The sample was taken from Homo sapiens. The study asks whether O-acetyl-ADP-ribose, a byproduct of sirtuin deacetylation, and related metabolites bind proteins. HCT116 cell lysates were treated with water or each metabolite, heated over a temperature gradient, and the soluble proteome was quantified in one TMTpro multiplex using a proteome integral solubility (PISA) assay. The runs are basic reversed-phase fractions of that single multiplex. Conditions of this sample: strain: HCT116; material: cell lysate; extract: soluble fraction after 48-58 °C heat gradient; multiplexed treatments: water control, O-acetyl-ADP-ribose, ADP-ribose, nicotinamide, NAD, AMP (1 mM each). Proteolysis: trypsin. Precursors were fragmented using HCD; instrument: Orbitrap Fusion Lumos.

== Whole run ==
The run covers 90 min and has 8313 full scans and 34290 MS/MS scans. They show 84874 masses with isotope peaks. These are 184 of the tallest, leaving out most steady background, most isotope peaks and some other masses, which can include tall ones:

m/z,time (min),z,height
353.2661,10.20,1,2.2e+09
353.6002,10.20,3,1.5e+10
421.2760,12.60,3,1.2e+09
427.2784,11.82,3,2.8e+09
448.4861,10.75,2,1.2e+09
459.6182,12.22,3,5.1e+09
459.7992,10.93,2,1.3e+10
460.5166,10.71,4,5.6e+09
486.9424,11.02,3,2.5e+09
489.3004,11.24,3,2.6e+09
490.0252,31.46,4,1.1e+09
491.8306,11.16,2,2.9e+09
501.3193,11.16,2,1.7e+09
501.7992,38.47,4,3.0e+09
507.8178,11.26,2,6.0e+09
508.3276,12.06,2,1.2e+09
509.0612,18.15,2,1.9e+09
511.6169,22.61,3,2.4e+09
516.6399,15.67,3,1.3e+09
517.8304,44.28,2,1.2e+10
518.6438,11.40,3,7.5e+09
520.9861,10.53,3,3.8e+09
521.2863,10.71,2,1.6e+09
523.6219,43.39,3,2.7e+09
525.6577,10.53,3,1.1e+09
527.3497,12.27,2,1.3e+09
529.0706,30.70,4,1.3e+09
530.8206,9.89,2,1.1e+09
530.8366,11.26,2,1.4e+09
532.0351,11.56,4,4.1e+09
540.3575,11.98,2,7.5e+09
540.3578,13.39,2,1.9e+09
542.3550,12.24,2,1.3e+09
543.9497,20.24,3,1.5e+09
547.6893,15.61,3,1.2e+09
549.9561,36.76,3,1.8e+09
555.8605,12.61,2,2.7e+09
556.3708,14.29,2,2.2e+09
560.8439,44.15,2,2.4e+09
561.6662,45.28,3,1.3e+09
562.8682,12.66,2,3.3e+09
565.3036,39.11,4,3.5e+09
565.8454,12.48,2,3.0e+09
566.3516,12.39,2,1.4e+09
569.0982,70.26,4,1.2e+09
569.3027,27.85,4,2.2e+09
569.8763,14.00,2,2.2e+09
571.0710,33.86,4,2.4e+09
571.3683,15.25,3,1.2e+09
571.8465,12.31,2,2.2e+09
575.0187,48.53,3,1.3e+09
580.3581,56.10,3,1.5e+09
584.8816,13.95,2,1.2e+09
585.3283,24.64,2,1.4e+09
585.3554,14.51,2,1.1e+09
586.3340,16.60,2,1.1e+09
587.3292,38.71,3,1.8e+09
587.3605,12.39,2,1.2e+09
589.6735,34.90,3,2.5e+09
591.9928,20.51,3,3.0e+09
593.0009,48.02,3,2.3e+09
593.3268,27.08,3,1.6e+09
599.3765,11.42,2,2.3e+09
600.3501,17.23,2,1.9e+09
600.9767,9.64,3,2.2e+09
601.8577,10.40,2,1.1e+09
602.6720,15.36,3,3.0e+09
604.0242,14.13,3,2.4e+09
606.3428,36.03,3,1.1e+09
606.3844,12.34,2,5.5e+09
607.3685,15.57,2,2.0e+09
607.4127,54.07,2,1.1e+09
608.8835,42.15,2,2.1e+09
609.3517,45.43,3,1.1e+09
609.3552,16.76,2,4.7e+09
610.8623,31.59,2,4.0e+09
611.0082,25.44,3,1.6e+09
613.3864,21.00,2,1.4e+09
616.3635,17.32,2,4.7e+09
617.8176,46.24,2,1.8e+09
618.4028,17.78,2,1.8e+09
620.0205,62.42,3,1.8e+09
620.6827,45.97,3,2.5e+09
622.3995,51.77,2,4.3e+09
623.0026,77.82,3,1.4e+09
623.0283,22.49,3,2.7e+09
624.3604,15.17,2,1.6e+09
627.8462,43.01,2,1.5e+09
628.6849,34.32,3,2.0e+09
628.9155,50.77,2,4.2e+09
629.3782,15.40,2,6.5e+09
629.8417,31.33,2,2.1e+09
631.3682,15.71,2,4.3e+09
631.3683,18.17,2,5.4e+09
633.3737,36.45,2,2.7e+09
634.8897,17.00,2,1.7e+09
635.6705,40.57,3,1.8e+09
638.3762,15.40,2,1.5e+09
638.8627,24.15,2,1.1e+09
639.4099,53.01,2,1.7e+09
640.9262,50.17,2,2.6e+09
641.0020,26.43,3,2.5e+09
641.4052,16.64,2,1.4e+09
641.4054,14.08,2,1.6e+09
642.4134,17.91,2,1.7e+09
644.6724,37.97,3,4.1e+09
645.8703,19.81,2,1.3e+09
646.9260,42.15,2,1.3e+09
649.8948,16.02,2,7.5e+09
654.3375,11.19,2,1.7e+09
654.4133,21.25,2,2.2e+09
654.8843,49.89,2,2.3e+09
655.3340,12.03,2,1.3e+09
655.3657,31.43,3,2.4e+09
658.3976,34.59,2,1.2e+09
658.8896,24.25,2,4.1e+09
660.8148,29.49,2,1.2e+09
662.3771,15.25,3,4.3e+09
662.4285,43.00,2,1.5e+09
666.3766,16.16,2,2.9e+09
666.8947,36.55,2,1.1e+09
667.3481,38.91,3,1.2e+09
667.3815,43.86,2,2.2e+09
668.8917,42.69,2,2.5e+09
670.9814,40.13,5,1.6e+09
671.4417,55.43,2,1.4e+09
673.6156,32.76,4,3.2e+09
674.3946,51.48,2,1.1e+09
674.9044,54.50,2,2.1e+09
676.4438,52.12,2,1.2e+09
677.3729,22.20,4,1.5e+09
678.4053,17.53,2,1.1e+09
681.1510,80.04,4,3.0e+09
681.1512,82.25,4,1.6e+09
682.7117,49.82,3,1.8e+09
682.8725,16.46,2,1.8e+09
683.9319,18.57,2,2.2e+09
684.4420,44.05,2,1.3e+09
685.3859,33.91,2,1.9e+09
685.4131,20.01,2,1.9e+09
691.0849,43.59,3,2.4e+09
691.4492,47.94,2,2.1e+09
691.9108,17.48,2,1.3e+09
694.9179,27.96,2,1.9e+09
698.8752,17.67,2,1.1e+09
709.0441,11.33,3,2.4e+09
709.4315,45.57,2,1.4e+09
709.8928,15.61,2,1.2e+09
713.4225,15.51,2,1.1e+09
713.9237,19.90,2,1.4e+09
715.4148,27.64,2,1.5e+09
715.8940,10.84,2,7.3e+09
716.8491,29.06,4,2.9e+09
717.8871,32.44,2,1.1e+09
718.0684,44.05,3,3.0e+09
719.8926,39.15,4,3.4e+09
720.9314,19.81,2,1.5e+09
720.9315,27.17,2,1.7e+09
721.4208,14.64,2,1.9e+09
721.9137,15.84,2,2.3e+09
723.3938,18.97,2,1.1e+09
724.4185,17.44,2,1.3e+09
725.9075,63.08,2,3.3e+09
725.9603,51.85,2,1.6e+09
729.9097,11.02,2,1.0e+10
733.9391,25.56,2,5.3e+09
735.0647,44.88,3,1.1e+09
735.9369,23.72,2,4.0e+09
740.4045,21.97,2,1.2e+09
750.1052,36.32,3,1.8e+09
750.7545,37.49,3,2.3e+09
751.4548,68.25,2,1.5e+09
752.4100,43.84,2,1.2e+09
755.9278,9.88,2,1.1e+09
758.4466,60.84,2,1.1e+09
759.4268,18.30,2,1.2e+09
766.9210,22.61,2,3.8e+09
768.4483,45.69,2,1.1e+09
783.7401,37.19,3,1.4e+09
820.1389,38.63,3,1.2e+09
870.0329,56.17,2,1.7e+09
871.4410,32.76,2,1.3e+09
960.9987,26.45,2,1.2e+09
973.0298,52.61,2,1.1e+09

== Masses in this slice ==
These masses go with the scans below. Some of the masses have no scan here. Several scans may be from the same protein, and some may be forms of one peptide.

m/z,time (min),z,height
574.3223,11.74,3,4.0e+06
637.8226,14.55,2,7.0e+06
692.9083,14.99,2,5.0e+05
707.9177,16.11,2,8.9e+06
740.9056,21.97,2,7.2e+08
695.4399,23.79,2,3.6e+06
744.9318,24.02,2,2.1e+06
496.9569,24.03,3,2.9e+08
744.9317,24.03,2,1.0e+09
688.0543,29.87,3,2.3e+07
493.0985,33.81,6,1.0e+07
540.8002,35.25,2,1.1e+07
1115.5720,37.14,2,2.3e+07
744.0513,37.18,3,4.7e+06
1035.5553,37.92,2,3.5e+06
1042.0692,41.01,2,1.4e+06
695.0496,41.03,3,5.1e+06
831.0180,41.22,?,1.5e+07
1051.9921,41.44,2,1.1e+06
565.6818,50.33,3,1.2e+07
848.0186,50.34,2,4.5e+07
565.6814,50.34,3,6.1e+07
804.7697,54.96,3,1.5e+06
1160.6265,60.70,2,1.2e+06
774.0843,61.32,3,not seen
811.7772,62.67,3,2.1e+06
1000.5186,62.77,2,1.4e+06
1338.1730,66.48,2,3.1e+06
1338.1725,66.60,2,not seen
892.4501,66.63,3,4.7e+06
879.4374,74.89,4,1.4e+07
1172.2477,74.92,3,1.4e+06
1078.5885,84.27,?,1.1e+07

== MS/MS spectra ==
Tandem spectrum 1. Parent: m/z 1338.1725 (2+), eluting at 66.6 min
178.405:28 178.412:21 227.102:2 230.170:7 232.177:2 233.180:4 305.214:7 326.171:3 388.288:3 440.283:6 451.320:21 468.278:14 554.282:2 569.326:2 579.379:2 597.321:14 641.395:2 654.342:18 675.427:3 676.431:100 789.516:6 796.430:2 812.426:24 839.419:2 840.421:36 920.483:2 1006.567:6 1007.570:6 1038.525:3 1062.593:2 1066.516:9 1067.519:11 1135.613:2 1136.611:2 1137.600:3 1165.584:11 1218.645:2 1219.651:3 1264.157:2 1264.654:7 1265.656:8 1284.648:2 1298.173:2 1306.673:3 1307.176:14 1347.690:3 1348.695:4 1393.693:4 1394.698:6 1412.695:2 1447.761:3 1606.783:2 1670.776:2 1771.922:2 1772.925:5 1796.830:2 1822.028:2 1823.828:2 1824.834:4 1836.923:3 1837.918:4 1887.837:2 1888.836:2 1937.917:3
Best match: (tmtpro)-YEGWPEVVEM(ox)EGC(cam)IPQK(tmtpro)
ID confidence: very high
Close rivals: none close
From: Protein FAM3C (FAM3C, Q92520)
Assignments: 451.320: y1, 579.379: y2, 676.431: y3, 789.516: y4, 1006.567: y6, 1135.613: y7, 468.278: b1, 597.321: b2, 654.342: b3, 840.421: b4, 1066.516: b6, 1165.584: b7, 1264.654: b8, 1393.693: b9, 1218.645: y8-CH4SO, 1347.690: y9-CH4SO, 1771.922: y13-CH4SO, 440.283: a1, 569.326: a2, 812.426: a4, 1038.525: a6, 227.102: PE internal, 326.171: PEV internal, 554.282: PEVVE internal, 305.214: tag ion, 1007.570: y6 13C, 1067.519: b6 13C, 1136.611: y7 13C, 1219.651: y8-CH4SO 13C, 1265.656: b8 13C, 1348.695: y9-CH4SO 13C, 1394.698: b9 13C

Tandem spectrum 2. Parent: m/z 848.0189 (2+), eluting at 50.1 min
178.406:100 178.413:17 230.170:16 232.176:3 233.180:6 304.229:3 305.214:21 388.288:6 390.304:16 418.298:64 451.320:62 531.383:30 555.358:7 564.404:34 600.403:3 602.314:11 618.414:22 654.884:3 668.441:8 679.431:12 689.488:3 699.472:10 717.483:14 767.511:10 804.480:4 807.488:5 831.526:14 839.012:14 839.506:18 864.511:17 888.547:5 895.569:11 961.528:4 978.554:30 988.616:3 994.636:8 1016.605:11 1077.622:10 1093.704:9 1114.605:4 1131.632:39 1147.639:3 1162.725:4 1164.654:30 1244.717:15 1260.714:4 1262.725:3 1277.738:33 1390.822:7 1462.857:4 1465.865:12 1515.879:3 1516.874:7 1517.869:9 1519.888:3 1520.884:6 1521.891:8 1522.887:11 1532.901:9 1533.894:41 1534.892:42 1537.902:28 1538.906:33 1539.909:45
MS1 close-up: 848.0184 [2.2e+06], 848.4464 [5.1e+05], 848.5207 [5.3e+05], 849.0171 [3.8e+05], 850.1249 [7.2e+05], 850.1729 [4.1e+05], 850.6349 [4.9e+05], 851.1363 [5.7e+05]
Best match: (tmtpro)-ILSVNGQDLK(tmtpro)
ID confidence: very high
Close rivals: none close
From: Synaptojanin-2-binding protein (SYNJ2BP, P57105)
Assignments: 451.320: y1, 564.404: y2, 679.431: y3, 807.488: y4, 864.511: y5, 978.554: y6, 1077.622: y7, 1164.654: y8, 1277.738: y9, 418.298: b1, 531.383: b2, 618.414: b3, 717.483: b4, 831.526: b5, 888.547: b6, 1016.605: b7, 1131.632: b8, 1244.717: b9, 961.528: y6-NH3, 1260.714: y9-NH3, 600.403: b3-H2O, 699.472: b4-H2O, 1114.605: b8-NH3, 390.304: a1, 689.488: a4, 988.616: a7, 839.012: precursor-H2O²⁺, 839.506: precursor-NH3²⁺, 305.214: tag ion

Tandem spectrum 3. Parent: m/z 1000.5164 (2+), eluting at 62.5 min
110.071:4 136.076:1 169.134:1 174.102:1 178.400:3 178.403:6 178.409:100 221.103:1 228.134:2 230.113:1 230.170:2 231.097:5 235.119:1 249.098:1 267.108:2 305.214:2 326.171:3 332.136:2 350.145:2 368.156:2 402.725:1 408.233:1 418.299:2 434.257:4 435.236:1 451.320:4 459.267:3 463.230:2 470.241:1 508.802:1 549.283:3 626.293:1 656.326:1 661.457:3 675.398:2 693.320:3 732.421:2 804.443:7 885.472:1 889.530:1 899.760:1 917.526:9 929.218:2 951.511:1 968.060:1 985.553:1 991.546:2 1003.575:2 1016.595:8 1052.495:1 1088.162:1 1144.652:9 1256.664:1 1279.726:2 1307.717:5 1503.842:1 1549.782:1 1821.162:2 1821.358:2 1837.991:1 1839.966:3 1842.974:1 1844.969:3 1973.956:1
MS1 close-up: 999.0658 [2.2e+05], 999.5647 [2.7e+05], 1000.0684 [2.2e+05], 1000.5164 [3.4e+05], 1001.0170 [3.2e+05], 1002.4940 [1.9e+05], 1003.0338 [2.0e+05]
Best match: (tmtpro)-ELQELVQYPVEHPD
ID confidence: very high
Close rivals: none close
From: Transitional endoplasmic reticulum ATPase (VCP, P55072)
Assignments: 231.097: y2, 368.156: y3, 693.320: y6, 434.257: b1, 675.398: b3, 804.443: b4, 917.526: b5, 1016.595: b6, 1144.652: b7, 1307.717: b8, 1503.842: b10, 885.472: b12²⁺, 350.145: y3-H2O, 889.530: a5, 1279.726: a8, 326.171: PVE internal, 463.230: PVEH internal, 110.071: imm(H), 136.076: imm(Y), 305.214: tag ion

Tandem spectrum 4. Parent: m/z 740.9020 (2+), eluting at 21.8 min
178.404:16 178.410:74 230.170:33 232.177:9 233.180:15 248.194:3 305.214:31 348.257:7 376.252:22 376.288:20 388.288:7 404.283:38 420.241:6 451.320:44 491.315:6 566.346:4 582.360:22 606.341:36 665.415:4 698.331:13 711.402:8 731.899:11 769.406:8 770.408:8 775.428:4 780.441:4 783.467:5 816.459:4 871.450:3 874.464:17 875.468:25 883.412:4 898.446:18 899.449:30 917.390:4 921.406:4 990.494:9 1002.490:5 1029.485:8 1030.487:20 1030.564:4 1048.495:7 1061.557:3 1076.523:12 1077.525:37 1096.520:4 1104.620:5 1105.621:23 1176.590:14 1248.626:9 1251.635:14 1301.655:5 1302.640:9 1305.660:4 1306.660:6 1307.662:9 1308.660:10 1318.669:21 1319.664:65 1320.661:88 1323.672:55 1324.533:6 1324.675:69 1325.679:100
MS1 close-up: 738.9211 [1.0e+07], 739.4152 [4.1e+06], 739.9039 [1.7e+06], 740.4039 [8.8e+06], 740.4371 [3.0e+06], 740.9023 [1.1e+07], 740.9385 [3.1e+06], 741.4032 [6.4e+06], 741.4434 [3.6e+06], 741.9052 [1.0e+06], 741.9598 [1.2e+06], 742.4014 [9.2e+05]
Best match: (tmtpro)-VSDYEMK(tmtpro) picked at isotope +1
ID confidence: high
Close rivals: none close
From: Proliferating cell nuclear antigen (PCNA, P12004)
Assignments: 451.320: y1, 582.360: y2, 711.402: y3, 874.464: y4, 1076.523: y6, 404.283: b1, 491.315: b2, 606.341: b3, 769.406: b4, 898.446: b5, 1029.485: b6, 376.288: a1, 305.214: tag ion, 770.408: b4 13C, 875.468: y4 13C, 899.449: b5 13C, 1030.487: b6 13C, 1077.525: y6 13C

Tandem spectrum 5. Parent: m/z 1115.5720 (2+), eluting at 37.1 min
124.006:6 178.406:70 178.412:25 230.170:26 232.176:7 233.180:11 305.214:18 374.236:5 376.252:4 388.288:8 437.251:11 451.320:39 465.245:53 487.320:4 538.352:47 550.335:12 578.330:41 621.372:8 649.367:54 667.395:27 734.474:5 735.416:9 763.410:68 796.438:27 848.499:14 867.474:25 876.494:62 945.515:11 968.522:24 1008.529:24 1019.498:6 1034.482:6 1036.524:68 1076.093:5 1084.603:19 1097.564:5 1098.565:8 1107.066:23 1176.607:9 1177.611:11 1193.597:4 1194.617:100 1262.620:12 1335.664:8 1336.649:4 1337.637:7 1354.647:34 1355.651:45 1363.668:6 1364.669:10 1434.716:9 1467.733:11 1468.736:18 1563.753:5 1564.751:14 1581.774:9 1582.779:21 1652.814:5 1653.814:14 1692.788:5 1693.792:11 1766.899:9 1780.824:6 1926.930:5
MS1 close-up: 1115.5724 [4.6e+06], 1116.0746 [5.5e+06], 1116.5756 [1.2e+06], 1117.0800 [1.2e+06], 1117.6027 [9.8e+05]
Best match: (tmtpro)-C(cam)LANLC(cam)PETAEESK(tmtpro)
ID confidence: very high
Close rivals: none close
From: DNA-directed RNA polymerase II subunit RPB4 (POLR2D, O15514)
Assignments: 451.320: y1, 538.352: y2, 667.395: y3, 796.438: y4, 867.474: y5, 968.522: y6, 1097.564: y7, 1194.617: y8, 1354.647: y9, 1467.733: y10, 1581.774: y11, 1652.814: y12, 465.245: b1, 578.330: b2, 649.367: b3, 763.410: b4, 876.494: b5, 1036.524: b6, 1262.620: b8, 1363.668: b9, 1434.716: b10, 1563.753: b11, 1692.788: b12, 1176.607: y8-H2O, 1336.649: y9-H2O, 1564.751: y11-NH3, 1019.498: b6-NH3, 437.251: a1, 550.335: a2, 621.372: a3, 735.416: a4, 848.499: a5, 1008.529: a6, 1335.664: a9, 1107.066: precursor-NH3²⁺, 305.214: tag ion, 1177.611: y8-H2O 13C, 1355.651: y9 13C, 1468.736: y10 13C, 1693.792: b12 13C

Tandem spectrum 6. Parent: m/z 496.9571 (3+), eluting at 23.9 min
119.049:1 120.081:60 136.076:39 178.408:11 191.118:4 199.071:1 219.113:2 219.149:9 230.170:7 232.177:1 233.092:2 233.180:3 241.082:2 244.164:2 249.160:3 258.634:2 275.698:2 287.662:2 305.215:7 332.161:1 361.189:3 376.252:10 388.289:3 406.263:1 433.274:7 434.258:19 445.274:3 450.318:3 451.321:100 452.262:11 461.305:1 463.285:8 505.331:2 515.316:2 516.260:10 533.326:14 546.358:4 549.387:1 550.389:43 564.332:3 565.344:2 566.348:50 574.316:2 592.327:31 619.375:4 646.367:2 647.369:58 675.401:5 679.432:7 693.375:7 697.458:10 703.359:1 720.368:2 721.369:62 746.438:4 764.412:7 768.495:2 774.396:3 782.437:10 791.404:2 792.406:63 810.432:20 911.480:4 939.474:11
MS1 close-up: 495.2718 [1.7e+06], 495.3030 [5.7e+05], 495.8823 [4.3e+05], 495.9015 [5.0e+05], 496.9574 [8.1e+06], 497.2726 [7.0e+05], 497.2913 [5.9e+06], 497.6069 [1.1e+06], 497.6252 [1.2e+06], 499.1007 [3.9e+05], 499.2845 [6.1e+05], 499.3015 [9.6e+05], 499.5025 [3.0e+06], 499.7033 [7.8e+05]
Best match: (tmtpro)-ASEEAFVK(tmtpro)
ID confidence: very high
Close rivals: none close
From: Clathrin light chain B (CLTB, P09497)
Assignments: 451.321: y1, 550.389: y2, 275.698: y2²⁺, 697.458: y3, 768.495: y4, 376.252: b1, 463.285: b2, 592.327: b3, 721.369: b4, 792.406: b5, 939.474: b6, 445.274: b2-H2O, 574.316: b3-H2O, 703.359: b4-H2O, 774.396: b5-H2O, 564.332: a3, 693.375: a4, 764.412: a5, 911.480: a6, 191.118: AF-CO internal, 219.113: AF internal, 120.081: imm(F), 305.215: tag ion

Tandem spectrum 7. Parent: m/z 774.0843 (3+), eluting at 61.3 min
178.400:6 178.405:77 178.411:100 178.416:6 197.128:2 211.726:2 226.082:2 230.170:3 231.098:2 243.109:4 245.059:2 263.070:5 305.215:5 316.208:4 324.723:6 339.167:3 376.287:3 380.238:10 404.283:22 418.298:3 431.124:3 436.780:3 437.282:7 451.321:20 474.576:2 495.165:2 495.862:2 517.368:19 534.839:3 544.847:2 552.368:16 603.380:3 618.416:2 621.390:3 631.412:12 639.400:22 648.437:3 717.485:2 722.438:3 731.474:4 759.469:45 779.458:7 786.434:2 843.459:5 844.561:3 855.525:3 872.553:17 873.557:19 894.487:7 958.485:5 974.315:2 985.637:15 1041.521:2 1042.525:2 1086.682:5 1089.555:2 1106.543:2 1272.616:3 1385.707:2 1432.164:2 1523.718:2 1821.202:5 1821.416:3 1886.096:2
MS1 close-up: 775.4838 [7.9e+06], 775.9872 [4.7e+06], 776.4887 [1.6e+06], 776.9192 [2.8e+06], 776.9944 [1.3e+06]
Best match: (tmtpro)-VINQILTEM(ox)DGM(ox)STK(tmtpro)
ID confidence: very high
Close rivals: none close
From: Transitional endoplasmic reticulum ATPase (VCP, P55072)
Assignments: 451.321: y1, 552.368: y2, 639.400: y3, 786.434: y4, 843.459: y5, 958.485: y6, 404.283: b1, 517.368: b2, 631.412: b3, 759.469: b4, 872.553: b5, 985.637: b6, 1086.682: b7, 621.390: y3-H2O, 722.438: y4-CH4SO, 779.458: y5-CH4SO, 894.487: y6-CH4SO, 1041.521: y7-CH4SO, 855.525: b5-NH3, 376.287: a1, 731.474: a4, 844.561: a5, 305.215: tag ion, 873.557: b5 13C, 1042.525: y7-CH4SO 13C

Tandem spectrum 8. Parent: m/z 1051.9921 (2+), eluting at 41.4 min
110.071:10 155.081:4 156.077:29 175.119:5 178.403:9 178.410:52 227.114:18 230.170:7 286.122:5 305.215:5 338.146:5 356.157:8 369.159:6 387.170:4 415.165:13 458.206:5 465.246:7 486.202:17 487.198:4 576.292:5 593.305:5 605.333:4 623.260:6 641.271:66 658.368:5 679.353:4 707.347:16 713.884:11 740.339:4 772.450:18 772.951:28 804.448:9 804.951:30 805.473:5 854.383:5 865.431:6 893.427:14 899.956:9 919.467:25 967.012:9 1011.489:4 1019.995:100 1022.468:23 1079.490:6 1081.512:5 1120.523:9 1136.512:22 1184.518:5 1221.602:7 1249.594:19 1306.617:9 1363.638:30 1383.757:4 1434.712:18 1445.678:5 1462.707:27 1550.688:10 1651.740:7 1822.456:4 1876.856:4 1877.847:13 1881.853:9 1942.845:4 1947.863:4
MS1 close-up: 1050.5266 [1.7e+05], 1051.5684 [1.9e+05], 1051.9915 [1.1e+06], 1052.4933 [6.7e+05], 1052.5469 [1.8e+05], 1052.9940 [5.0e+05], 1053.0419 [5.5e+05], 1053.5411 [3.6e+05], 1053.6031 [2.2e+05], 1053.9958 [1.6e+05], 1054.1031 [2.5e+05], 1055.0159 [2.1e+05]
Best match: (tmtpro)-M(ox)TN(-nh3)GFSGADLTEIC(cam)QR
ID confidence: low
Close rivals: none close
From: Transitional endoplasmic reticulum ATPase (VCP, P55072), if the peptide is right
Assignments: 175.119: y1, 576.292: y4, 919.467: y7, 1249.594: y11, 1550.688: y14, 1651.740: y15, 1184.518: b9, 1120.523: b9-CH4SO, 1019.995: precursor-CH4SO²⁺, 305.215: tag ion

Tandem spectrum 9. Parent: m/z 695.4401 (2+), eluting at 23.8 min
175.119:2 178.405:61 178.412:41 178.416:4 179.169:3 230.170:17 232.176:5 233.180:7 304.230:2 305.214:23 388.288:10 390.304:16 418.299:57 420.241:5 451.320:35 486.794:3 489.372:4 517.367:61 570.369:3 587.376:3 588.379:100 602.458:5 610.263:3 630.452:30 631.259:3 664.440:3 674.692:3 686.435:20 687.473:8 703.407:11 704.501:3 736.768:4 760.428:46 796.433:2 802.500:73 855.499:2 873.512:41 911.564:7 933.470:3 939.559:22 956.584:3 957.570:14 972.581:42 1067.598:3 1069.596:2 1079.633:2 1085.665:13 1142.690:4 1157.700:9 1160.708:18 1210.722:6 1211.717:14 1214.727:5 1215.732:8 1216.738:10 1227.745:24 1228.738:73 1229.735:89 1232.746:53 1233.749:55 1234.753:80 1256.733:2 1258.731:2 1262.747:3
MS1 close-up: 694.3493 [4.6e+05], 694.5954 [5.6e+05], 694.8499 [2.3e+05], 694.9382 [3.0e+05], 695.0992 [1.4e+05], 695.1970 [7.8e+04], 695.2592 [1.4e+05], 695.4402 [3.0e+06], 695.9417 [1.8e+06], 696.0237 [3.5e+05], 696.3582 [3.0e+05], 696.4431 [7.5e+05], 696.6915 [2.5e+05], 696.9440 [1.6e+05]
Best match: (tmtpro)-LVIGDHK(tmtpro)
ID confidence: very high
Close rivals: none close
From: Small acidic protein (SMAP, O00193)
Assignments: 451.320: y1, 588.379: y2, 703.407: y3, 760.428: y4, 873.512: y5, 972.581: y6, 486.794: y6²⁺, 418.299: b1, 517.367: b2, 630.452: b3, 687.473: b4, 802.500: b5, 939.559: b6, 570.369: y2-H2O, 855.499: y5-H2O, 390.304: a1, 489.372: a2, 602.458: a3, 911.564: a6, 686.435: precursor-H2O²⁺, 305.214: tag ion

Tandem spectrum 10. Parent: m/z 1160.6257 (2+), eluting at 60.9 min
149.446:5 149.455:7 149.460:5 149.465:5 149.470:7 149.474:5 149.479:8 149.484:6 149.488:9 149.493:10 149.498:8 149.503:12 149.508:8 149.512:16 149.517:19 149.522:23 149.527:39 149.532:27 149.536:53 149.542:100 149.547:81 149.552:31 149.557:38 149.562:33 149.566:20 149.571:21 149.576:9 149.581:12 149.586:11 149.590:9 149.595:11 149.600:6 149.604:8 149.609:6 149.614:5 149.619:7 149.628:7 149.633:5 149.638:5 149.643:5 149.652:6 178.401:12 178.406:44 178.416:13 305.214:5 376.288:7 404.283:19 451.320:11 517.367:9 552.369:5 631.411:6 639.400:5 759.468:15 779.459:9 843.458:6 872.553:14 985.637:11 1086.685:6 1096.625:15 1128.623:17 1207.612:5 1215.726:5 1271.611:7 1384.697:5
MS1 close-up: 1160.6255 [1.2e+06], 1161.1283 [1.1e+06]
Same neutral mass as scan 7, in a different charge state and at about the same time. Shared peaks include that scan's b4, b5, b6, b7, y1, y2, y3 and y5.
Best match: (tmtpro)-VINQILTEM(ox)DGM(ox)STK(tmtpro)
ID confidence: high
Close rivals: none close
From: Transitional endoplasmic reticulum ATPase (VCP, P55072)
Assignments: 451.320: y1, 552.369: y2, 639.400: y3, 843.458: y5, 404.283: b1, 517.367: b2, 631.411: b3, 759.468: b4, 872.553: b5, 985.637: b6, 1086.685: b7, 1215.726: b8, 779.459: y5-CH4SO, 1271.611: y9-CH4SO, 1384.697: y10-CH4SO, 376.288: a1, 1128.623: precursor-CH4SO²⁺, 305.214: tag ion

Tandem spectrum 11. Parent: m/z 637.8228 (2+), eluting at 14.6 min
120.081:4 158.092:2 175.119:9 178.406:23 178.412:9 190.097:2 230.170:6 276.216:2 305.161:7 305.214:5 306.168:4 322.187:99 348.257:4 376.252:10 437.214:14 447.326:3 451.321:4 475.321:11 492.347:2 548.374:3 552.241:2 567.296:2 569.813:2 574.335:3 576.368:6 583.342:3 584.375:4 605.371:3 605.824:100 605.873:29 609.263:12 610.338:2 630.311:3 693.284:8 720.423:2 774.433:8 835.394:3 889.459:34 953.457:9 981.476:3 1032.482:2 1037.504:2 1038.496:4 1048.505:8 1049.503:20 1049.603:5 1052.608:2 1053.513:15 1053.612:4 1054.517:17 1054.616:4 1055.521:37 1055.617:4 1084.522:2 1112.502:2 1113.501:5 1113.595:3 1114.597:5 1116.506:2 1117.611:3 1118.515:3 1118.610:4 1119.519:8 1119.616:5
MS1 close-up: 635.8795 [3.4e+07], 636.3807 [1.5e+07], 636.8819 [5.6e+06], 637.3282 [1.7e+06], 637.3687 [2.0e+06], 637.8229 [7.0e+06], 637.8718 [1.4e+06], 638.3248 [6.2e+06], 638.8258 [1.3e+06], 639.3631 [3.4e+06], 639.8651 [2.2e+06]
Best match: (tmtpro)-AVTM(ox)DDFR
ID confidence: very high
Close rivals: none close
From: Transitional endoplasmic reticulum ATPase (VCP, P55072)
Assignments: 175.119: y1, 322.187: y2, 437.214: y3, 552.241: y4, 376.252: b1, 475.321: b2, 576.368: b3, 953.457: b6, 158.092: y1-NH3, 305.161: y2-NH3, 835.394: y7-CH4SO, 774.433: b5-CH4SO, 889.459: b6-CH4SO, 348.257: a1, 447.326: a2, 548.374: a3, 605.824: precursor-CH4SO²⁺, 120.081: imm(F), 305.214: tag ion

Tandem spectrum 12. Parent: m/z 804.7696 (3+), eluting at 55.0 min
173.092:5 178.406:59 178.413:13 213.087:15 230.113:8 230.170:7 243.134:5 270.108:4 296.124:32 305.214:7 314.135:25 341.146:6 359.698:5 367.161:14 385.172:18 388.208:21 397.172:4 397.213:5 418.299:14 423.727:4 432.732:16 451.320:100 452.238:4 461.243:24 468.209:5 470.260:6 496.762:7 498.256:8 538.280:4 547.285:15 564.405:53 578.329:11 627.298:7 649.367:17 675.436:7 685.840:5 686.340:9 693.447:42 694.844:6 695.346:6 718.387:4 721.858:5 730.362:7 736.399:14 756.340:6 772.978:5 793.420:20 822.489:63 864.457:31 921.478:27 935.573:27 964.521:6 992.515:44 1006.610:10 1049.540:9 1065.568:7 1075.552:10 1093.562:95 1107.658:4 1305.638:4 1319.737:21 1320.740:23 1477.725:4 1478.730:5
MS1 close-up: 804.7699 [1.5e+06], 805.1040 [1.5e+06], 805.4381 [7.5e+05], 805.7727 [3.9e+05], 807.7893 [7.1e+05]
Best match: (tmtpro)-LC(cam)ASGAGATPDTAIEEIK(tmtpro)
ID confidence: very high
Close rivals: none close
From: Cytosolic Fe-S cluster assembly factor NUBP1 (NUBP1, P53384)
Assignments: 451.320: y1, 564.405: y2, 693.447: y3, 822.489: y4, 935.573: y5, 1006.610: y6, 1107.658: y7, 1319.737: y9, 418.299: b1, 578.329: b2, 649.367: b3, 736.399: b4, 793.420: b5, 864.457: b6, 921.478: b7, 992.515: b8, 1093.562: b9, 1305.638: b11, 1477.725: b13, 675.436: y3-H2O, 718.387: b4-H2O, 1075.552: b9-H2O, 964.521: a8, 1065.568: a9, 173.092: AT internal, 213.087: PD internal, 230.113: GAT internal, 243.134: IE internal, 296.124: TPD-H2O internal, 314.135: TPD internal, 385.172: ATPD internal, 498.256: PDTAI internal, 627.298: PDTAIE internal, 305.214: tag ion, 1320.740: y9 13C, 1478.730: b13 13C

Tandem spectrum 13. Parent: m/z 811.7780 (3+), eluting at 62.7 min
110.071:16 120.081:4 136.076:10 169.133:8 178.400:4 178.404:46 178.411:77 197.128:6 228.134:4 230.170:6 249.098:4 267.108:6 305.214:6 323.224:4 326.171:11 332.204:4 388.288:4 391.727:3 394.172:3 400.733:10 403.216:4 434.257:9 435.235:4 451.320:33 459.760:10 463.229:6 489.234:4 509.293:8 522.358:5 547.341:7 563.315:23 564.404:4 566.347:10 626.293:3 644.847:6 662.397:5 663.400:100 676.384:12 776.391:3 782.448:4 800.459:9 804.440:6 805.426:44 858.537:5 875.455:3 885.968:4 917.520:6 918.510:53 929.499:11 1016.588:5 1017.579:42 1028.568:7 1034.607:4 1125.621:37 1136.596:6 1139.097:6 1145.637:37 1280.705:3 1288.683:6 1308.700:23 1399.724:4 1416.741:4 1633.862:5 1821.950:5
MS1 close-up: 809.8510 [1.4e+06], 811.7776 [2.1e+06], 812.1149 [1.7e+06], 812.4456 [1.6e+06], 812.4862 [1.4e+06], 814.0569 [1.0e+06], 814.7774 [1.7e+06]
Best match: (tmtpro)-ELQ(deam)ELVQYPVEHPDK(tmtpro)
ID confidence: very high
Close rivals: none close
From: Transitional endoplasmic reticulum ATPase (VCP, P55072)
Assignments: 451.320: y1, 566.347: y2, 663.400: y3, 332.204: y3²⁺, 800.459: y4, 400.733: y4²⁺, 929.499: y5, 1028.568: y6, 1125.621: y7, 563.315: y7²⁺, 1288.683: y8, 644.847: y8²⁺, 1416.741: y9, 434.257: b1, 547.341: b2, 676.384: b3, 805.426: b4, 918.510: b5, 1017.579: b6, 1145.637: b7, 1308.700: b8, 1633.862: b11, 885.968: b12²⁺, 782.448: y4-H2O, 391.727: y4-H2O²⁺, 1399.724: y9-NH3, 1280.705: a8, 169.133: PV-CO internal, 197.128: PV internal, 228.134: VQ internal, 249.098: EH-H2O internal, 267.108: EH internal, 326.171: PVE internal, 463.229: PVEH internal, 489.234: YPVE internal, 110.071: imm(H), 136.076: imm(Y), 305.214: tag ion

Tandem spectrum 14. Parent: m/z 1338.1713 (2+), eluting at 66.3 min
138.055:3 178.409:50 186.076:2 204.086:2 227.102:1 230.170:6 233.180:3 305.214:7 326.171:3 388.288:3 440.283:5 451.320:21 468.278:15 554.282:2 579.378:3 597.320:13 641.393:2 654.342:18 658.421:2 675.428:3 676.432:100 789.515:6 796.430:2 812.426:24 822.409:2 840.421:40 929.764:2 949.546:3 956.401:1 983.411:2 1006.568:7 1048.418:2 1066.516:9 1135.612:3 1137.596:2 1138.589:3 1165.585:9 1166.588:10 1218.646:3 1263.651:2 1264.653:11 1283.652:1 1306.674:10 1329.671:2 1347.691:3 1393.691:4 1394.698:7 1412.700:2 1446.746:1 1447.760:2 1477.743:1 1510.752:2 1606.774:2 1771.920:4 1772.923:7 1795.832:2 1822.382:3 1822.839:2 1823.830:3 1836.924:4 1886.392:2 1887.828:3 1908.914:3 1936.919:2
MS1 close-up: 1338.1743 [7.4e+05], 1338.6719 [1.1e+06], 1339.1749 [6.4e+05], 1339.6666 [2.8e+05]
Same precursor as scan 1 and at about the same time. Recurring here: that scan's b8, b9, y1, y2, y3, y4, y6 and y7.
Best match: (tmtpro)-YEGWPEVVEM(ox)EGC(cam)IPQK(tmtpro)
ID confidence: very high
Close rivals: none close
From: Protein FAM3C (FAM3C, Q92520)
Assignments: 451.320: y1, 579.378: y2, 676.432: y3, 789.515: y4, 949.546: y5, 1006.568: y6, 1135.612: y7, 1510.752: y10, 468.278: b1, 597.320: b2, 654.342: b3, 840.421: b4, 1066.516: b6, 1165.585: b7, 1264.653: b8, 1393.691: b9, 658.421: y3-H2O, 1218.646: y8-CH4SO, 1347.691: y9-CH4SO, 1771.920: y13-CH4SO, 822.409: b4-H2O, 1822.839: b13-CH4SO, 440.283: a1, 812.426: a4, 1137.596: a7, 227.102: PE internal, 326.171: PEV internal, 554.282: PEVVE internal, 305.214: tag ion, 1138.589: a7 13C, 1166.588: b7 13C, 1394.698: b9 13C, 1772.923: y13-CH4SO 13C, 1823.830: b13-CH4SO 13C

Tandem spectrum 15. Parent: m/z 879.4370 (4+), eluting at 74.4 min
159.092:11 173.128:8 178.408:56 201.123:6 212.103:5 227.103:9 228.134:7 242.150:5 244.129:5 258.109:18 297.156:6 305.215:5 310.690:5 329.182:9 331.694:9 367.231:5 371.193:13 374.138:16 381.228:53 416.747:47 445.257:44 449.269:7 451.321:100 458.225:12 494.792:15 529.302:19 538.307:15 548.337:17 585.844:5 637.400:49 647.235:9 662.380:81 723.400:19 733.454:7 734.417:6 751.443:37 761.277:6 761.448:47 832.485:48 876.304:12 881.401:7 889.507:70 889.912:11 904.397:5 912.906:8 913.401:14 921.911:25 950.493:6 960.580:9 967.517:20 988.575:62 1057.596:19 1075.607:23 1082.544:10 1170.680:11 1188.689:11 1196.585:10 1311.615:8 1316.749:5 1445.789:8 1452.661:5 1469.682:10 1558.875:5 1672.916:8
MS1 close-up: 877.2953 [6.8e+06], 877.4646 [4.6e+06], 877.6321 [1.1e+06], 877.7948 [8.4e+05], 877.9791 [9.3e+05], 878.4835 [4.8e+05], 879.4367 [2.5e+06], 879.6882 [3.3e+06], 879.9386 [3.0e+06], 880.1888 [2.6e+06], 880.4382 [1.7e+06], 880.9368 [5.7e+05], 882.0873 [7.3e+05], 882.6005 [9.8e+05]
Best match: (tmtpro)-TQGAVARM(ox)QEDRDGSC(cam)STVGGVGYGDSK(tmtpro) picked at isotope +2
ID confidence: low
Close rivals: none close
From: Zinc finger protein 277 (ZNF277, Q9NRM2), if the peptide is right
Assignments: 451.321: y1, 662.380: b4, 761.448: b5, 832.485: b6, 1311.615: b23-H2O²⁺, 733.454: a5, 228.134: GAV internal, 242.150: AVA internal, 305.215: tag ion

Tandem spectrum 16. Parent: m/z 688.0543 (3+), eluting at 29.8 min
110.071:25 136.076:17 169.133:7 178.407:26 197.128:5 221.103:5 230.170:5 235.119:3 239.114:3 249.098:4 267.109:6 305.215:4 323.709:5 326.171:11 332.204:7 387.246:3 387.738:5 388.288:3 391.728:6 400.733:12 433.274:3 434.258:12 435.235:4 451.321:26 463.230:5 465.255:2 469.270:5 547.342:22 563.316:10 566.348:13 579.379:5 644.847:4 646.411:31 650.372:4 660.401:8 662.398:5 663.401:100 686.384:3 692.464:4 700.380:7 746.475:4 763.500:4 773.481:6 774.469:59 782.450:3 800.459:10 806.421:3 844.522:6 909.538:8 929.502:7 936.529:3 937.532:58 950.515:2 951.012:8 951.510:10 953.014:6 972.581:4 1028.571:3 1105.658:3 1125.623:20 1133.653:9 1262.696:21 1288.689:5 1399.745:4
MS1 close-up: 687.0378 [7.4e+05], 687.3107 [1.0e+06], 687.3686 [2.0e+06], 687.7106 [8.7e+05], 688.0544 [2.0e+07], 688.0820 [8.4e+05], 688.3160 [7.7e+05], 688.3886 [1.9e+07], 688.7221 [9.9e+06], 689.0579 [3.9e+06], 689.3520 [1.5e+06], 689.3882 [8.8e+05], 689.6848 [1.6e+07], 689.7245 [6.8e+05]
Compared with scan 13, this peptide measures about 371.17 Da lighter. Recurring here: scan 13's y4, y4²⁺, y5, y6, y7, y7²⁺, y8 and y8²⁺. Shifted by that mass, divided by the ion's charge: scan 13's b6 to 646.411 (b3 here), b7 to 774.469 (b4 here), b8 to 937.532 (b5 here), b11 to 1262.696 (b8 here), b12²⁺ to 700.380 (b9²⁺ here).
Best match: (tmtpro)-ELVQYPVEHPDK(tmtpro)
ID confidence: very high
Close rivals: none close
From: Transitional endoplasmic reticulum ATPase (VCP, P55072)
Assignments: 451.321: y1, 566.348: y2, 663.401: y3, 332.204: y3²⁺, 800.459: y4, 400.733: y4²⁺, 929.502: y5, 465.255: y5²⁺, 1028.571: y6, 1125.623: y7, 563.316: y7²⁺, 1288.689: y8, 644.847: y8²⁺, 434.258: b1, 547.342: b2, 646.411: b3, 774.469: b4, 937.532: b5, 1133.653: b7, 1262.696: b8, 1399.745: b9, 700.380: b9²⁺, 806.421: b11²⁺, 782.450: y4-H2O, 391.728: y4-H2O²⁺, 746.475: a4, 909.538: a5, 1105.658: a7, 169.133: PV-CO internal, 197.128: PV internal, 235.119: HP internal, 239.114: EH-CO internal, 249.098: EH-H2O internal, 267.109: EH internal, 326.171: PVE internal, 463.230: PVEH internal, 110.071: imm(H), 136.076: imm(Y), 305.215: tag ion

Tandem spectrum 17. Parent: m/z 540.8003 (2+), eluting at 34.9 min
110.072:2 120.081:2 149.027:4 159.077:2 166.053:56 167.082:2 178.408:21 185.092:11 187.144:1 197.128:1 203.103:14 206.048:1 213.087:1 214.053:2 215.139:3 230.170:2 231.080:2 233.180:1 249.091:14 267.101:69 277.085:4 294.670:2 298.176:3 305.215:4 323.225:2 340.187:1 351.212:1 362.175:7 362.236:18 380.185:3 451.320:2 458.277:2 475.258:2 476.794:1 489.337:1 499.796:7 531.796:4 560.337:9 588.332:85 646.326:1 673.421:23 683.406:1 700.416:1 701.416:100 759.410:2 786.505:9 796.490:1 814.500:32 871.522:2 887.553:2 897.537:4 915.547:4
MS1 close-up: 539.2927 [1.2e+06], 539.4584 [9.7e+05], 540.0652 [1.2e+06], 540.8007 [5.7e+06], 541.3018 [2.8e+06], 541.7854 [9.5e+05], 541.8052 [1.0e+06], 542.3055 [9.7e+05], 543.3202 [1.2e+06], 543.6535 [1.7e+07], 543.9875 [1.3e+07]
Best match: (tmtpro)-GPELLTM(ox)
ID confidence: very high
Close rivals: none close
From: Transitional endoplasmic reticulum ATPase (VCP, P55072)
Assignments: 166.053: y1, 267.101: y2, 380.185: y3, 362.236: b1, 588.332: b3, 701.416: b4, 814.500: b5, 915.547: b6, 203.103: y2-CH4SO, 249.091: y2-H2O, 362.175: y3-H2O, 475.258: y4-H2O, 683.406: b4-H2O, 796.490: b5-H2O, 897.537: b6-H2O, 560.337: a3, 673.421: a4, 786.505: a5, 887.553: a6, 531.796: precursor-H2O²⁺, 187.144: LT-CO internal, 197.128: LT-H2O internal, 215.139: LT internal, 340.187: PEL internal, 305.215: tag ion

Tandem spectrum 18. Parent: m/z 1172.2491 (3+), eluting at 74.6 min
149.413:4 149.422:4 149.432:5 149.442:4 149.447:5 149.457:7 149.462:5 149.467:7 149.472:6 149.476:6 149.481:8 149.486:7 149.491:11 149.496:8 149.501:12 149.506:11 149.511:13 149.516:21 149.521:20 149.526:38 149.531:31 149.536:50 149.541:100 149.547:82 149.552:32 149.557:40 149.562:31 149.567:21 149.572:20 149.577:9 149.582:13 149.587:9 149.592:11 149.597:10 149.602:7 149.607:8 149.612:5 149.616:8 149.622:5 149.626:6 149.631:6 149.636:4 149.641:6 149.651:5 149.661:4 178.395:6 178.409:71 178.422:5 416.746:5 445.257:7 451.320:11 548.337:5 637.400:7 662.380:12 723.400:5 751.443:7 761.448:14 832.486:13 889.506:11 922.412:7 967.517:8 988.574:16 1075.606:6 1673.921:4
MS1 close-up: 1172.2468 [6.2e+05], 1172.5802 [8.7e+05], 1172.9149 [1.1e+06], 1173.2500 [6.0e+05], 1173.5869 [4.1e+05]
Best match: (tmtpro)-TQGAVARM(ox)QEDRDGSC(cam)STVGGVGYGDSK(tmtpro) picked at isotope +2
ID confidence: low
Close rivals: none close
From: Zinc finger protein 277 (ZNF277, Q9NRM2), if the peptide is right
Assignments: 451.320: y1, 662.380: b4, 761.448: b5, 832.486: b6

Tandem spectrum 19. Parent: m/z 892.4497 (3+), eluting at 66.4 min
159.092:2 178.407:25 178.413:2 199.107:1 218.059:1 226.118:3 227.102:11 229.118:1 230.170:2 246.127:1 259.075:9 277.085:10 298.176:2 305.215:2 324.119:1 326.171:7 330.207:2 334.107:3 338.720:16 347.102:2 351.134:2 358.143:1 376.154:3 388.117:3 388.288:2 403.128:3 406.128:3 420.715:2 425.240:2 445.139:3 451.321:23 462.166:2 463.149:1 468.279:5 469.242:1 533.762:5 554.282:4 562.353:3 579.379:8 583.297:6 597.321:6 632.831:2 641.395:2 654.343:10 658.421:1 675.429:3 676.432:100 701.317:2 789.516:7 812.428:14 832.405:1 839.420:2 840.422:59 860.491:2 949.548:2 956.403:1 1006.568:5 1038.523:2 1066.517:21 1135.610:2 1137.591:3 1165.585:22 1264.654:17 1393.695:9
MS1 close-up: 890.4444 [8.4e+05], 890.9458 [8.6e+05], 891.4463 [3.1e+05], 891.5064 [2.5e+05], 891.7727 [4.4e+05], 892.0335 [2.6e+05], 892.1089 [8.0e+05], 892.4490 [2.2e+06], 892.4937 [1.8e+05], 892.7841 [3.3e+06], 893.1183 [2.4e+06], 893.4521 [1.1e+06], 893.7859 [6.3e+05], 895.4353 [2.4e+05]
The same neutral mass as scan 14, in a different charge state and at about the same time. The peaks in common include scan 14's b9, y1, y2, y3, y4, y5, y6 and y7.
Best match: (tmtpro)-YEGWPEVVEM(ox)EGC(cam)IPQK(tmtpro)
ID confidence: very high
Close rivals: none close
From: Protein FAM3C (FAM3C, Q92520)
Assignments: 451.321: y1, 579.379: y2, 676.432: y3, 338.720: y3²⁺, 789.516: y4, 949.548: y5, 1006.568: y6, 1135.610: y7, 468.279: b1, 597.321: b2, 654.343: b3, 840.422: b4, 1066.517: b6, 1165.585: b7, 1264.654: b8, 1393.695: b9, 562.353: y2-NH3, 658.421: y3-H2O, 330.207: y3-NH3²⁺, 812.428: a4, 1038.523: a6, 1137.591: a7, 199.107: PE-CO internal, 218.059: GC(cam) internal, 226.118: PQ internal, 227.102: PE internal, 229.118: EV internal, 259.075: EM(ox)-H2O internal, 277.085: EM(ox) internal, 326.171: PEV internal, 334.107: M(ox)EG internal, 347.102: EGC(cam) internal, 358.143: VEM(ox)-H2O internal, 376.154: VEM(ox) internal, 388.117: EM(ox)E-H2O internal, 406.128: EM(ox)E internal, 425.240: PEVV internal, 463.149: EM(ox)EG internal, 554.282: PEVVE internal, 701.317: PEVVEM(ox) internal, 159.092: imm(W), 305.215: tag ion

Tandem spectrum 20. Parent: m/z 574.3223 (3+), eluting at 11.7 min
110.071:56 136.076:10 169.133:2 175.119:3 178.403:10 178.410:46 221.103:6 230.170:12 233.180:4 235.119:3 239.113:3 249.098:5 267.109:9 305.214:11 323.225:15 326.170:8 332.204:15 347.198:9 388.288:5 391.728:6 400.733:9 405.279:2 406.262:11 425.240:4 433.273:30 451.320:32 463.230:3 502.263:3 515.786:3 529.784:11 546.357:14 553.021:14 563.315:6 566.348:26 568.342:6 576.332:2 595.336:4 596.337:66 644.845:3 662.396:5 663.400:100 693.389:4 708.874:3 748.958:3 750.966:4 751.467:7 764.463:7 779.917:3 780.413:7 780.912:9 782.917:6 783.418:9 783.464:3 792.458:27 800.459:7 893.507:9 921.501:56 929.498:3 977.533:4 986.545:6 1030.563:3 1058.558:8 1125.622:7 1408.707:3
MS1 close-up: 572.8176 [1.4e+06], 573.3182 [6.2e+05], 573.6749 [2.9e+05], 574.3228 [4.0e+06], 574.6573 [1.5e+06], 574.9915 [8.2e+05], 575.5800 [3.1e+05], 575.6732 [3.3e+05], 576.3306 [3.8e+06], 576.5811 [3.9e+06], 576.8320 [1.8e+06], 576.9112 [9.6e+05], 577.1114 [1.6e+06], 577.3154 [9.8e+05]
Against scan 16, the neutral mass is about 341.20 Da lighter. Shared peaks include scan 16's y3, y3²⁺, y4, y4²⁺, y5, y7, y7²⁺ and y8²⁺. Moved by the same mass: scan 16's b4 to 433.273 (b1 here), b5 to 596.337 (b2 here), b7 to 792.458 (b4 here), b8 to 921.501 (b5 here), b9 to 1058.558 (b6 here).
Best match: (tmtpro)-QYPVEHPDK(tmtpro)
ID confidence: very high
Close rivals: none close
From: Transitional endoplasmic reticulum ATPase (VCP, P55072)
Assignments: 451.320: y1, 566.348: y2, 663.400: y3, 332.204: y3²⁺, 800.459: y4, 400.733: y4²⁺, 929.498: y5, 1125.622: y7, 563.315: y7²⁺, 644.845: y8²⁺, 433.273: b1, 596.337: b2, 693.389: b3, 792.458: b4, 921.501: b5, 1058.558: b6, 529.784: b6²⁺, 391.728: y4-H2O²⁺, 405.279: a1, 568.342: a2, 764.463: a4, 893.507: a5, 1030.563: a6, 235.119: HP internal, 239.113: EH-CO internal, 249.098: EH-H2O internal, 267.109: EH internal, 326.170: PVE internal, 463.230: PVEH internal, 110.071: imm(H), 136.076: imm(Y), 305.214: tag ion

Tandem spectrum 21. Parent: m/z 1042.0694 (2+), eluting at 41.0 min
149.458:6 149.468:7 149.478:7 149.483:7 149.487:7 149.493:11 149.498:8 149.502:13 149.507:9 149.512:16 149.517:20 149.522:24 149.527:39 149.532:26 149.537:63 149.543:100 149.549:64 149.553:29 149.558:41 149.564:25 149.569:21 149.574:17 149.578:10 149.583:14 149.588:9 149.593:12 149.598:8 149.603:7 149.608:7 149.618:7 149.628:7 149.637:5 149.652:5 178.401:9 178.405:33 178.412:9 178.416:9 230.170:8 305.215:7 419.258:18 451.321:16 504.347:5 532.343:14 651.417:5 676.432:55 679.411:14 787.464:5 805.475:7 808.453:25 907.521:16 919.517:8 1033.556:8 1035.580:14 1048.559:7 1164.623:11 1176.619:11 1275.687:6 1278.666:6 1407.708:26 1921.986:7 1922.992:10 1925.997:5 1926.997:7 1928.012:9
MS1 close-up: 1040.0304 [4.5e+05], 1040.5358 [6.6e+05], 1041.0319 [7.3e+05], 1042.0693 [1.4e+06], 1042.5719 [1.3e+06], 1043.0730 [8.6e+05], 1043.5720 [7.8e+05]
Best match: (tmtpro)-NLFEVQENEPQK(tmtpro)
ID confidence: very high
Close rivals: none close
From: Voltage-dependent calcium channel subunit alpha-2/delta-2 (CACNA2D2, Q9NY47)
Assignments: 451.321: y1, 676.432: y3, 805.475: y4, 919.517: y5, 1048.559: y6, 1176.619: y7, 1275.687: y8, 419.258: b1, 532.343: b2, 679.411: b3, 808.453: b4, 907.521: b5, 1035.580: b6, 1164.623: b7, 1278.666: b8, 1407.708: b9, 787.464: y4-H2O, 504.347: a2, 651.417: a3, 1033.556: precursor-NH3²⁺, 305.215: tag ion

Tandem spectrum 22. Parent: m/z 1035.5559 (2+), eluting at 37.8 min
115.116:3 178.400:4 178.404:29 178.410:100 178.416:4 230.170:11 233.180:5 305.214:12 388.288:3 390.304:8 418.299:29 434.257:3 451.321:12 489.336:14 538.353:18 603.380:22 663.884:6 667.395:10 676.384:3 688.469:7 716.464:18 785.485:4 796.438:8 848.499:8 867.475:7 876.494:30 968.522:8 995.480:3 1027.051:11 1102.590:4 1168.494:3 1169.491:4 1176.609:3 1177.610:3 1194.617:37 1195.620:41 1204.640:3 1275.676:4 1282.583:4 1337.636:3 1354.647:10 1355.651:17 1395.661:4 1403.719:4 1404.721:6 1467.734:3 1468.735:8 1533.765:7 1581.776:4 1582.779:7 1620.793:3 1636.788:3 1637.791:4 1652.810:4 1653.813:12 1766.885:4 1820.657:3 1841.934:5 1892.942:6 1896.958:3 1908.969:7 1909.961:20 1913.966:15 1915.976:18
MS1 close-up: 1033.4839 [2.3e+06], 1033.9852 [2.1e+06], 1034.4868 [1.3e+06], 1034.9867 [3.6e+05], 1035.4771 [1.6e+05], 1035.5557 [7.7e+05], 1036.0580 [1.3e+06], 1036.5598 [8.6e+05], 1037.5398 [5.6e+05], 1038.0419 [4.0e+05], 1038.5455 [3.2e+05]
Relative to scan 5, this peptide measures about 160.03 Da lighter. Recurring here: that scan's y4, y5, y6, y8, y9, y10, y11 and y12. Moved by the same mass: scan 5's b2 to 418.299 (b1 here), b3 to 489.336 (b2 here), b4 to 603.380 (b3 here), b5 to 716.464 (b4 here), b6 to 876.494 (b5 here).
Best match: (tmtpro)-LANLC(cam)PETAEESK(tmtpro)
ID confidence: very high
Close rivals: none close
From: DNA-directed RNA polymerase II subunit RPB4 (POLR2D, O15514)
Assignments: 451.321: y1, 538.353: y2, 667.395: y3, 796.438: y4, 867.475: y5, 968.522: y6, 1194.617: y8, 1354.647: y9, 1467.734: y10, 1581.776: y11, 1652.810: y12, 418.299: b1, 489.336: b2, 603.380: b3, 716.464: b4, 876.494: b5, 1102.590: b7, 1403.719: b10, 1176.609: y8-H2O, 390.304: a1, 688.469: a4, 848.499: a5, 1027.051: precursor-NH3²⁺, 305.214: tag ion, 1177.610: y8-H2O 13C, 1195.620: y8 13C, 1355.651: y9 13C, 1404.721: b10 13C, 1582.779: y11 13C

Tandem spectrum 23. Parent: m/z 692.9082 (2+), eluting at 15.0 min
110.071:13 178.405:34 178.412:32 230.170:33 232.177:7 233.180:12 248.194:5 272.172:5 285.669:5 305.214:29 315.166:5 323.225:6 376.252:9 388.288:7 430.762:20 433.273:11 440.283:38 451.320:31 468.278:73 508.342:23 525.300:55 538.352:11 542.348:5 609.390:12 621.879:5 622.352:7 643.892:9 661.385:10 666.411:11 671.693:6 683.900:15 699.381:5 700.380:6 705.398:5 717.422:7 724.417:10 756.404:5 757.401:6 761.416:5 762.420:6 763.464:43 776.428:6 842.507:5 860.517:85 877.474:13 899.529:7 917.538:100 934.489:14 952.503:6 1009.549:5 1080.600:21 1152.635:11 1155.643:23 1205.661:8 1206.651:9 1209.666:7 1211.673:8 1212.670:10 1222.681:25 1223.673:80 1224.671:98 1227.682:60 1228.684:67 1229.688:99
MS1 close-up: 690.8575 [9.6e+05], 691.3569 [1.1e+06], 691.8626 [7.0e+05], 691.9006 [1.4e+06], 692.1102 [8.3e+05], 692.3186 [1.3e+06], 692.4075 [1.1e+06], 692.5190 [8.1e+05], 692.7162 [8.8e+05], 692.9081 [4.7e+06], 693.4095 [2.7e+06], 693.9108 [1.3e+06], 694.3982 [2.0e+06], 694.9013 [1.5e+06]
Best match: (tmtpro)-YGPPGTGK(tmtpro)
ID confidence: very high
Close rivals: none close
From: Transitional endoplasmic reticulum ATPase (VCP, P55072) (or a close relative)
Assignments: 451.320: y1, 508.342: y2, 609.390: y3, 666.411: y4, 763.464: y5, 860.517: y6, 430.762: y6²⁺, 917.538: y7, 468.278: b1, 525.300: b2, 622.352: b3, 776.428: b5, 877.474: b6, 934.489: b7, 842.507: y6-H2O, 899.529: y7-H2O, 440.283: a1, 683.900: precursor-H2O²⁺, 305.214: tag ion

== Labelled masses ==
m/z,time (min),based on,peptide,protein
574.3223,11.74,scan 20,(tmtpro)-QYPVEHPDK(tmtpro),VCP
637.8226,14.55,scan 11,(tmtpro)-AVTM(ox)DDFR,VCP
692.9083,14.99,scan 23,(tmtpro)-YGPPGTGK(tmtpro),VCP (or a close relative)
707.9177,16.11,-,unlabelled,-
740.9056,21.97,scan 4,(tmtpro)-VSDYEMK(tmtpro) picked at isotope +1,PCNA
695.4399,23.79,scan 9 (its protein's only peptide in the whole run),(tmtpro)-LVIGDHK(tmtpro),SMAP (rests on one peptide)
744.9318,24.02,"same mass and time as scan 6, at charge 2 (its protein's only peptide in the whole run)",(tmtpro)-ASEEAFVK(tmtpro),CLTB (rests on one peptide)
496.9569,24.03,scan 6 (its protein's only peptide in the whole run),(tmtpro)-ASEEAFVK(tmtpro),CLTB (rests on one peptide)
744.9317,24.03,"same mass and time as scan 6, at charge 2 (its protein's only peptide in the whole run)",(tmtpro)-ASEEAFVK(tmtpro),CLTB (rests on one peptide)
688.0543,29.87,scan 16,(tmtpro)-ELVQYPVEHPDK(tmtpro),VCP
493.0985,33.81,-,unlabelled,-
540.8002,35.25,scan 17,(tmtpro)-GPELLTM(ox),VCP
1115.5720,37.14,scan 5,(tmtpro)-C(cam)LANLC(cam)PETAEESK(tmtpro),POLR2D
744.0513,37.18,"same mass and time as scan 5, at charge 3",(tmtpro)-C(cam)LANLC(cam)PETAEESK(tmtpro),POLR2D
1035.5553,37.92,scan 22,(tmtpro)-LANLC(cam)PETAEESK(tmtpro),POLR2D
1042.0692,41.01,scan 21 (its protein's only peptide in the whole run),(tmtpro)-NLFEVQENEPQK(tmtpro),CACNA2D2 (rests on one peptide)
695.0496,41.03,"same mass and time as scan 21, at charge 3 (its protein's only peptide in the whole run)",(tmtpro)-NLFEVQENEPQK(tmtpro),CACNA2D2 (rests on one peptide)
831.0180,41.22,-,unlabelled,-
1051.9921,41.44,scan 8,(tmtpro)-M(ox)TN(-nh3)GFSGADLTEIC(cam)QR (only a guess),"VCP, if the peptide is right"
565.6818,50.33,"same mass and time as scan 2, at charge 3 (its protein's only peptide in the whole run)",(tmtpro)-ILSVNGQDLK(tmtpro),SYNJ2BP (rests on one peptide)
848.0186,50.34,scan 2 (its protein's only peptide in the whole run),(tmtpro)-ILSVNGQDLK(tmtpro),SYNJ2BP (rests on one peptide)
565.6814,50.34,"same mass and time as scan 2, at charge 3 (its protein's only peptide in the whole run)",(tmtpro)-ILSVNGQDLK(tmtpro),SYNJ2BP (rests on one peptide)
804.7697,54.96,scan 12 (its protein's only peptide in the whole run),(tmtpro)-LC(cam)ASGAGATPDTAIEEIK(tmtpro),NUBP1 (rests on one peptide)
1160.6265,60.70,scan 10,(tmtpro)-VINQILTEM(ox)DGM(ox)STK(tmtpro),VCP
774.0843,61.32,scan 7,(tmtpro)-VINQILTEM(ox)DGM(ox)STK(tmtpro),VCP
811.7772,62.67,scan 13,(tmtpro)-ELQ(deam)ELVQYPVEHPDK(tmtpro),VCP
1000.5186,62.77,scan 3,(tmtpro)-ELQELVQYPVEHPD,VCP
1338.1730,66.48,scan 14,(tmtpro)-YEGWPEVVEM(ox)EGC(cam)IPQK(tmtpro),FAM3C
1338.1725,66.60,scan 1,(tmtpro)-YEGWPEVVEM(ox)EGC(cam)IPQK(tmtpro),FAM3C
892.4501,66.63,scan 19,(tmtpro)-YEGWPEVVEM(ox)EGC(cam)IPQK(tmtpro),FAM3C
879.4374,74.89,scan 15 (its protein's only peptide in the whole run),(tmtpro)-TQGAVARM(ox)QEDRDGSC(cam)STVGGVGYGDSK(tmtpro) picked at isotope +2 (uncertain),"ZNF277, if the peptide is right (rests on one peptide)"
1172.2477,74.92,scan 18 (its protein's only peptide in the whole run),(tmtpro)-TQGAVARM(ox)QEDRDGSC(cam)STVGGVGYGDSK(tmtpro) picked at isotope +2 (uncertain),"ZNF277, if the peptide is right (rests on one peptide)"
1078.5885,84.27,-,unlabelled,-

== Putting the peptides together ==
- Scans 3, 7, 10, 11, 13, 16, 17, 20 and 23: 8 peptides of Transitional endoplasmic reticulum ATPase (VCP, P55072). These scans cover residues 244-251, 446-453, 488-502, 544-550 and 600-614 of its 806 residues. 1 of the peptides could also come from a close relative. Scan 8 may belong here too.
- Scans 5 and 22: 2 peptides of DNA-directed RNA polymerase II subunit RPB4 (POLR2D, O15514). These scans cover residues 99-112 of its 142 residues.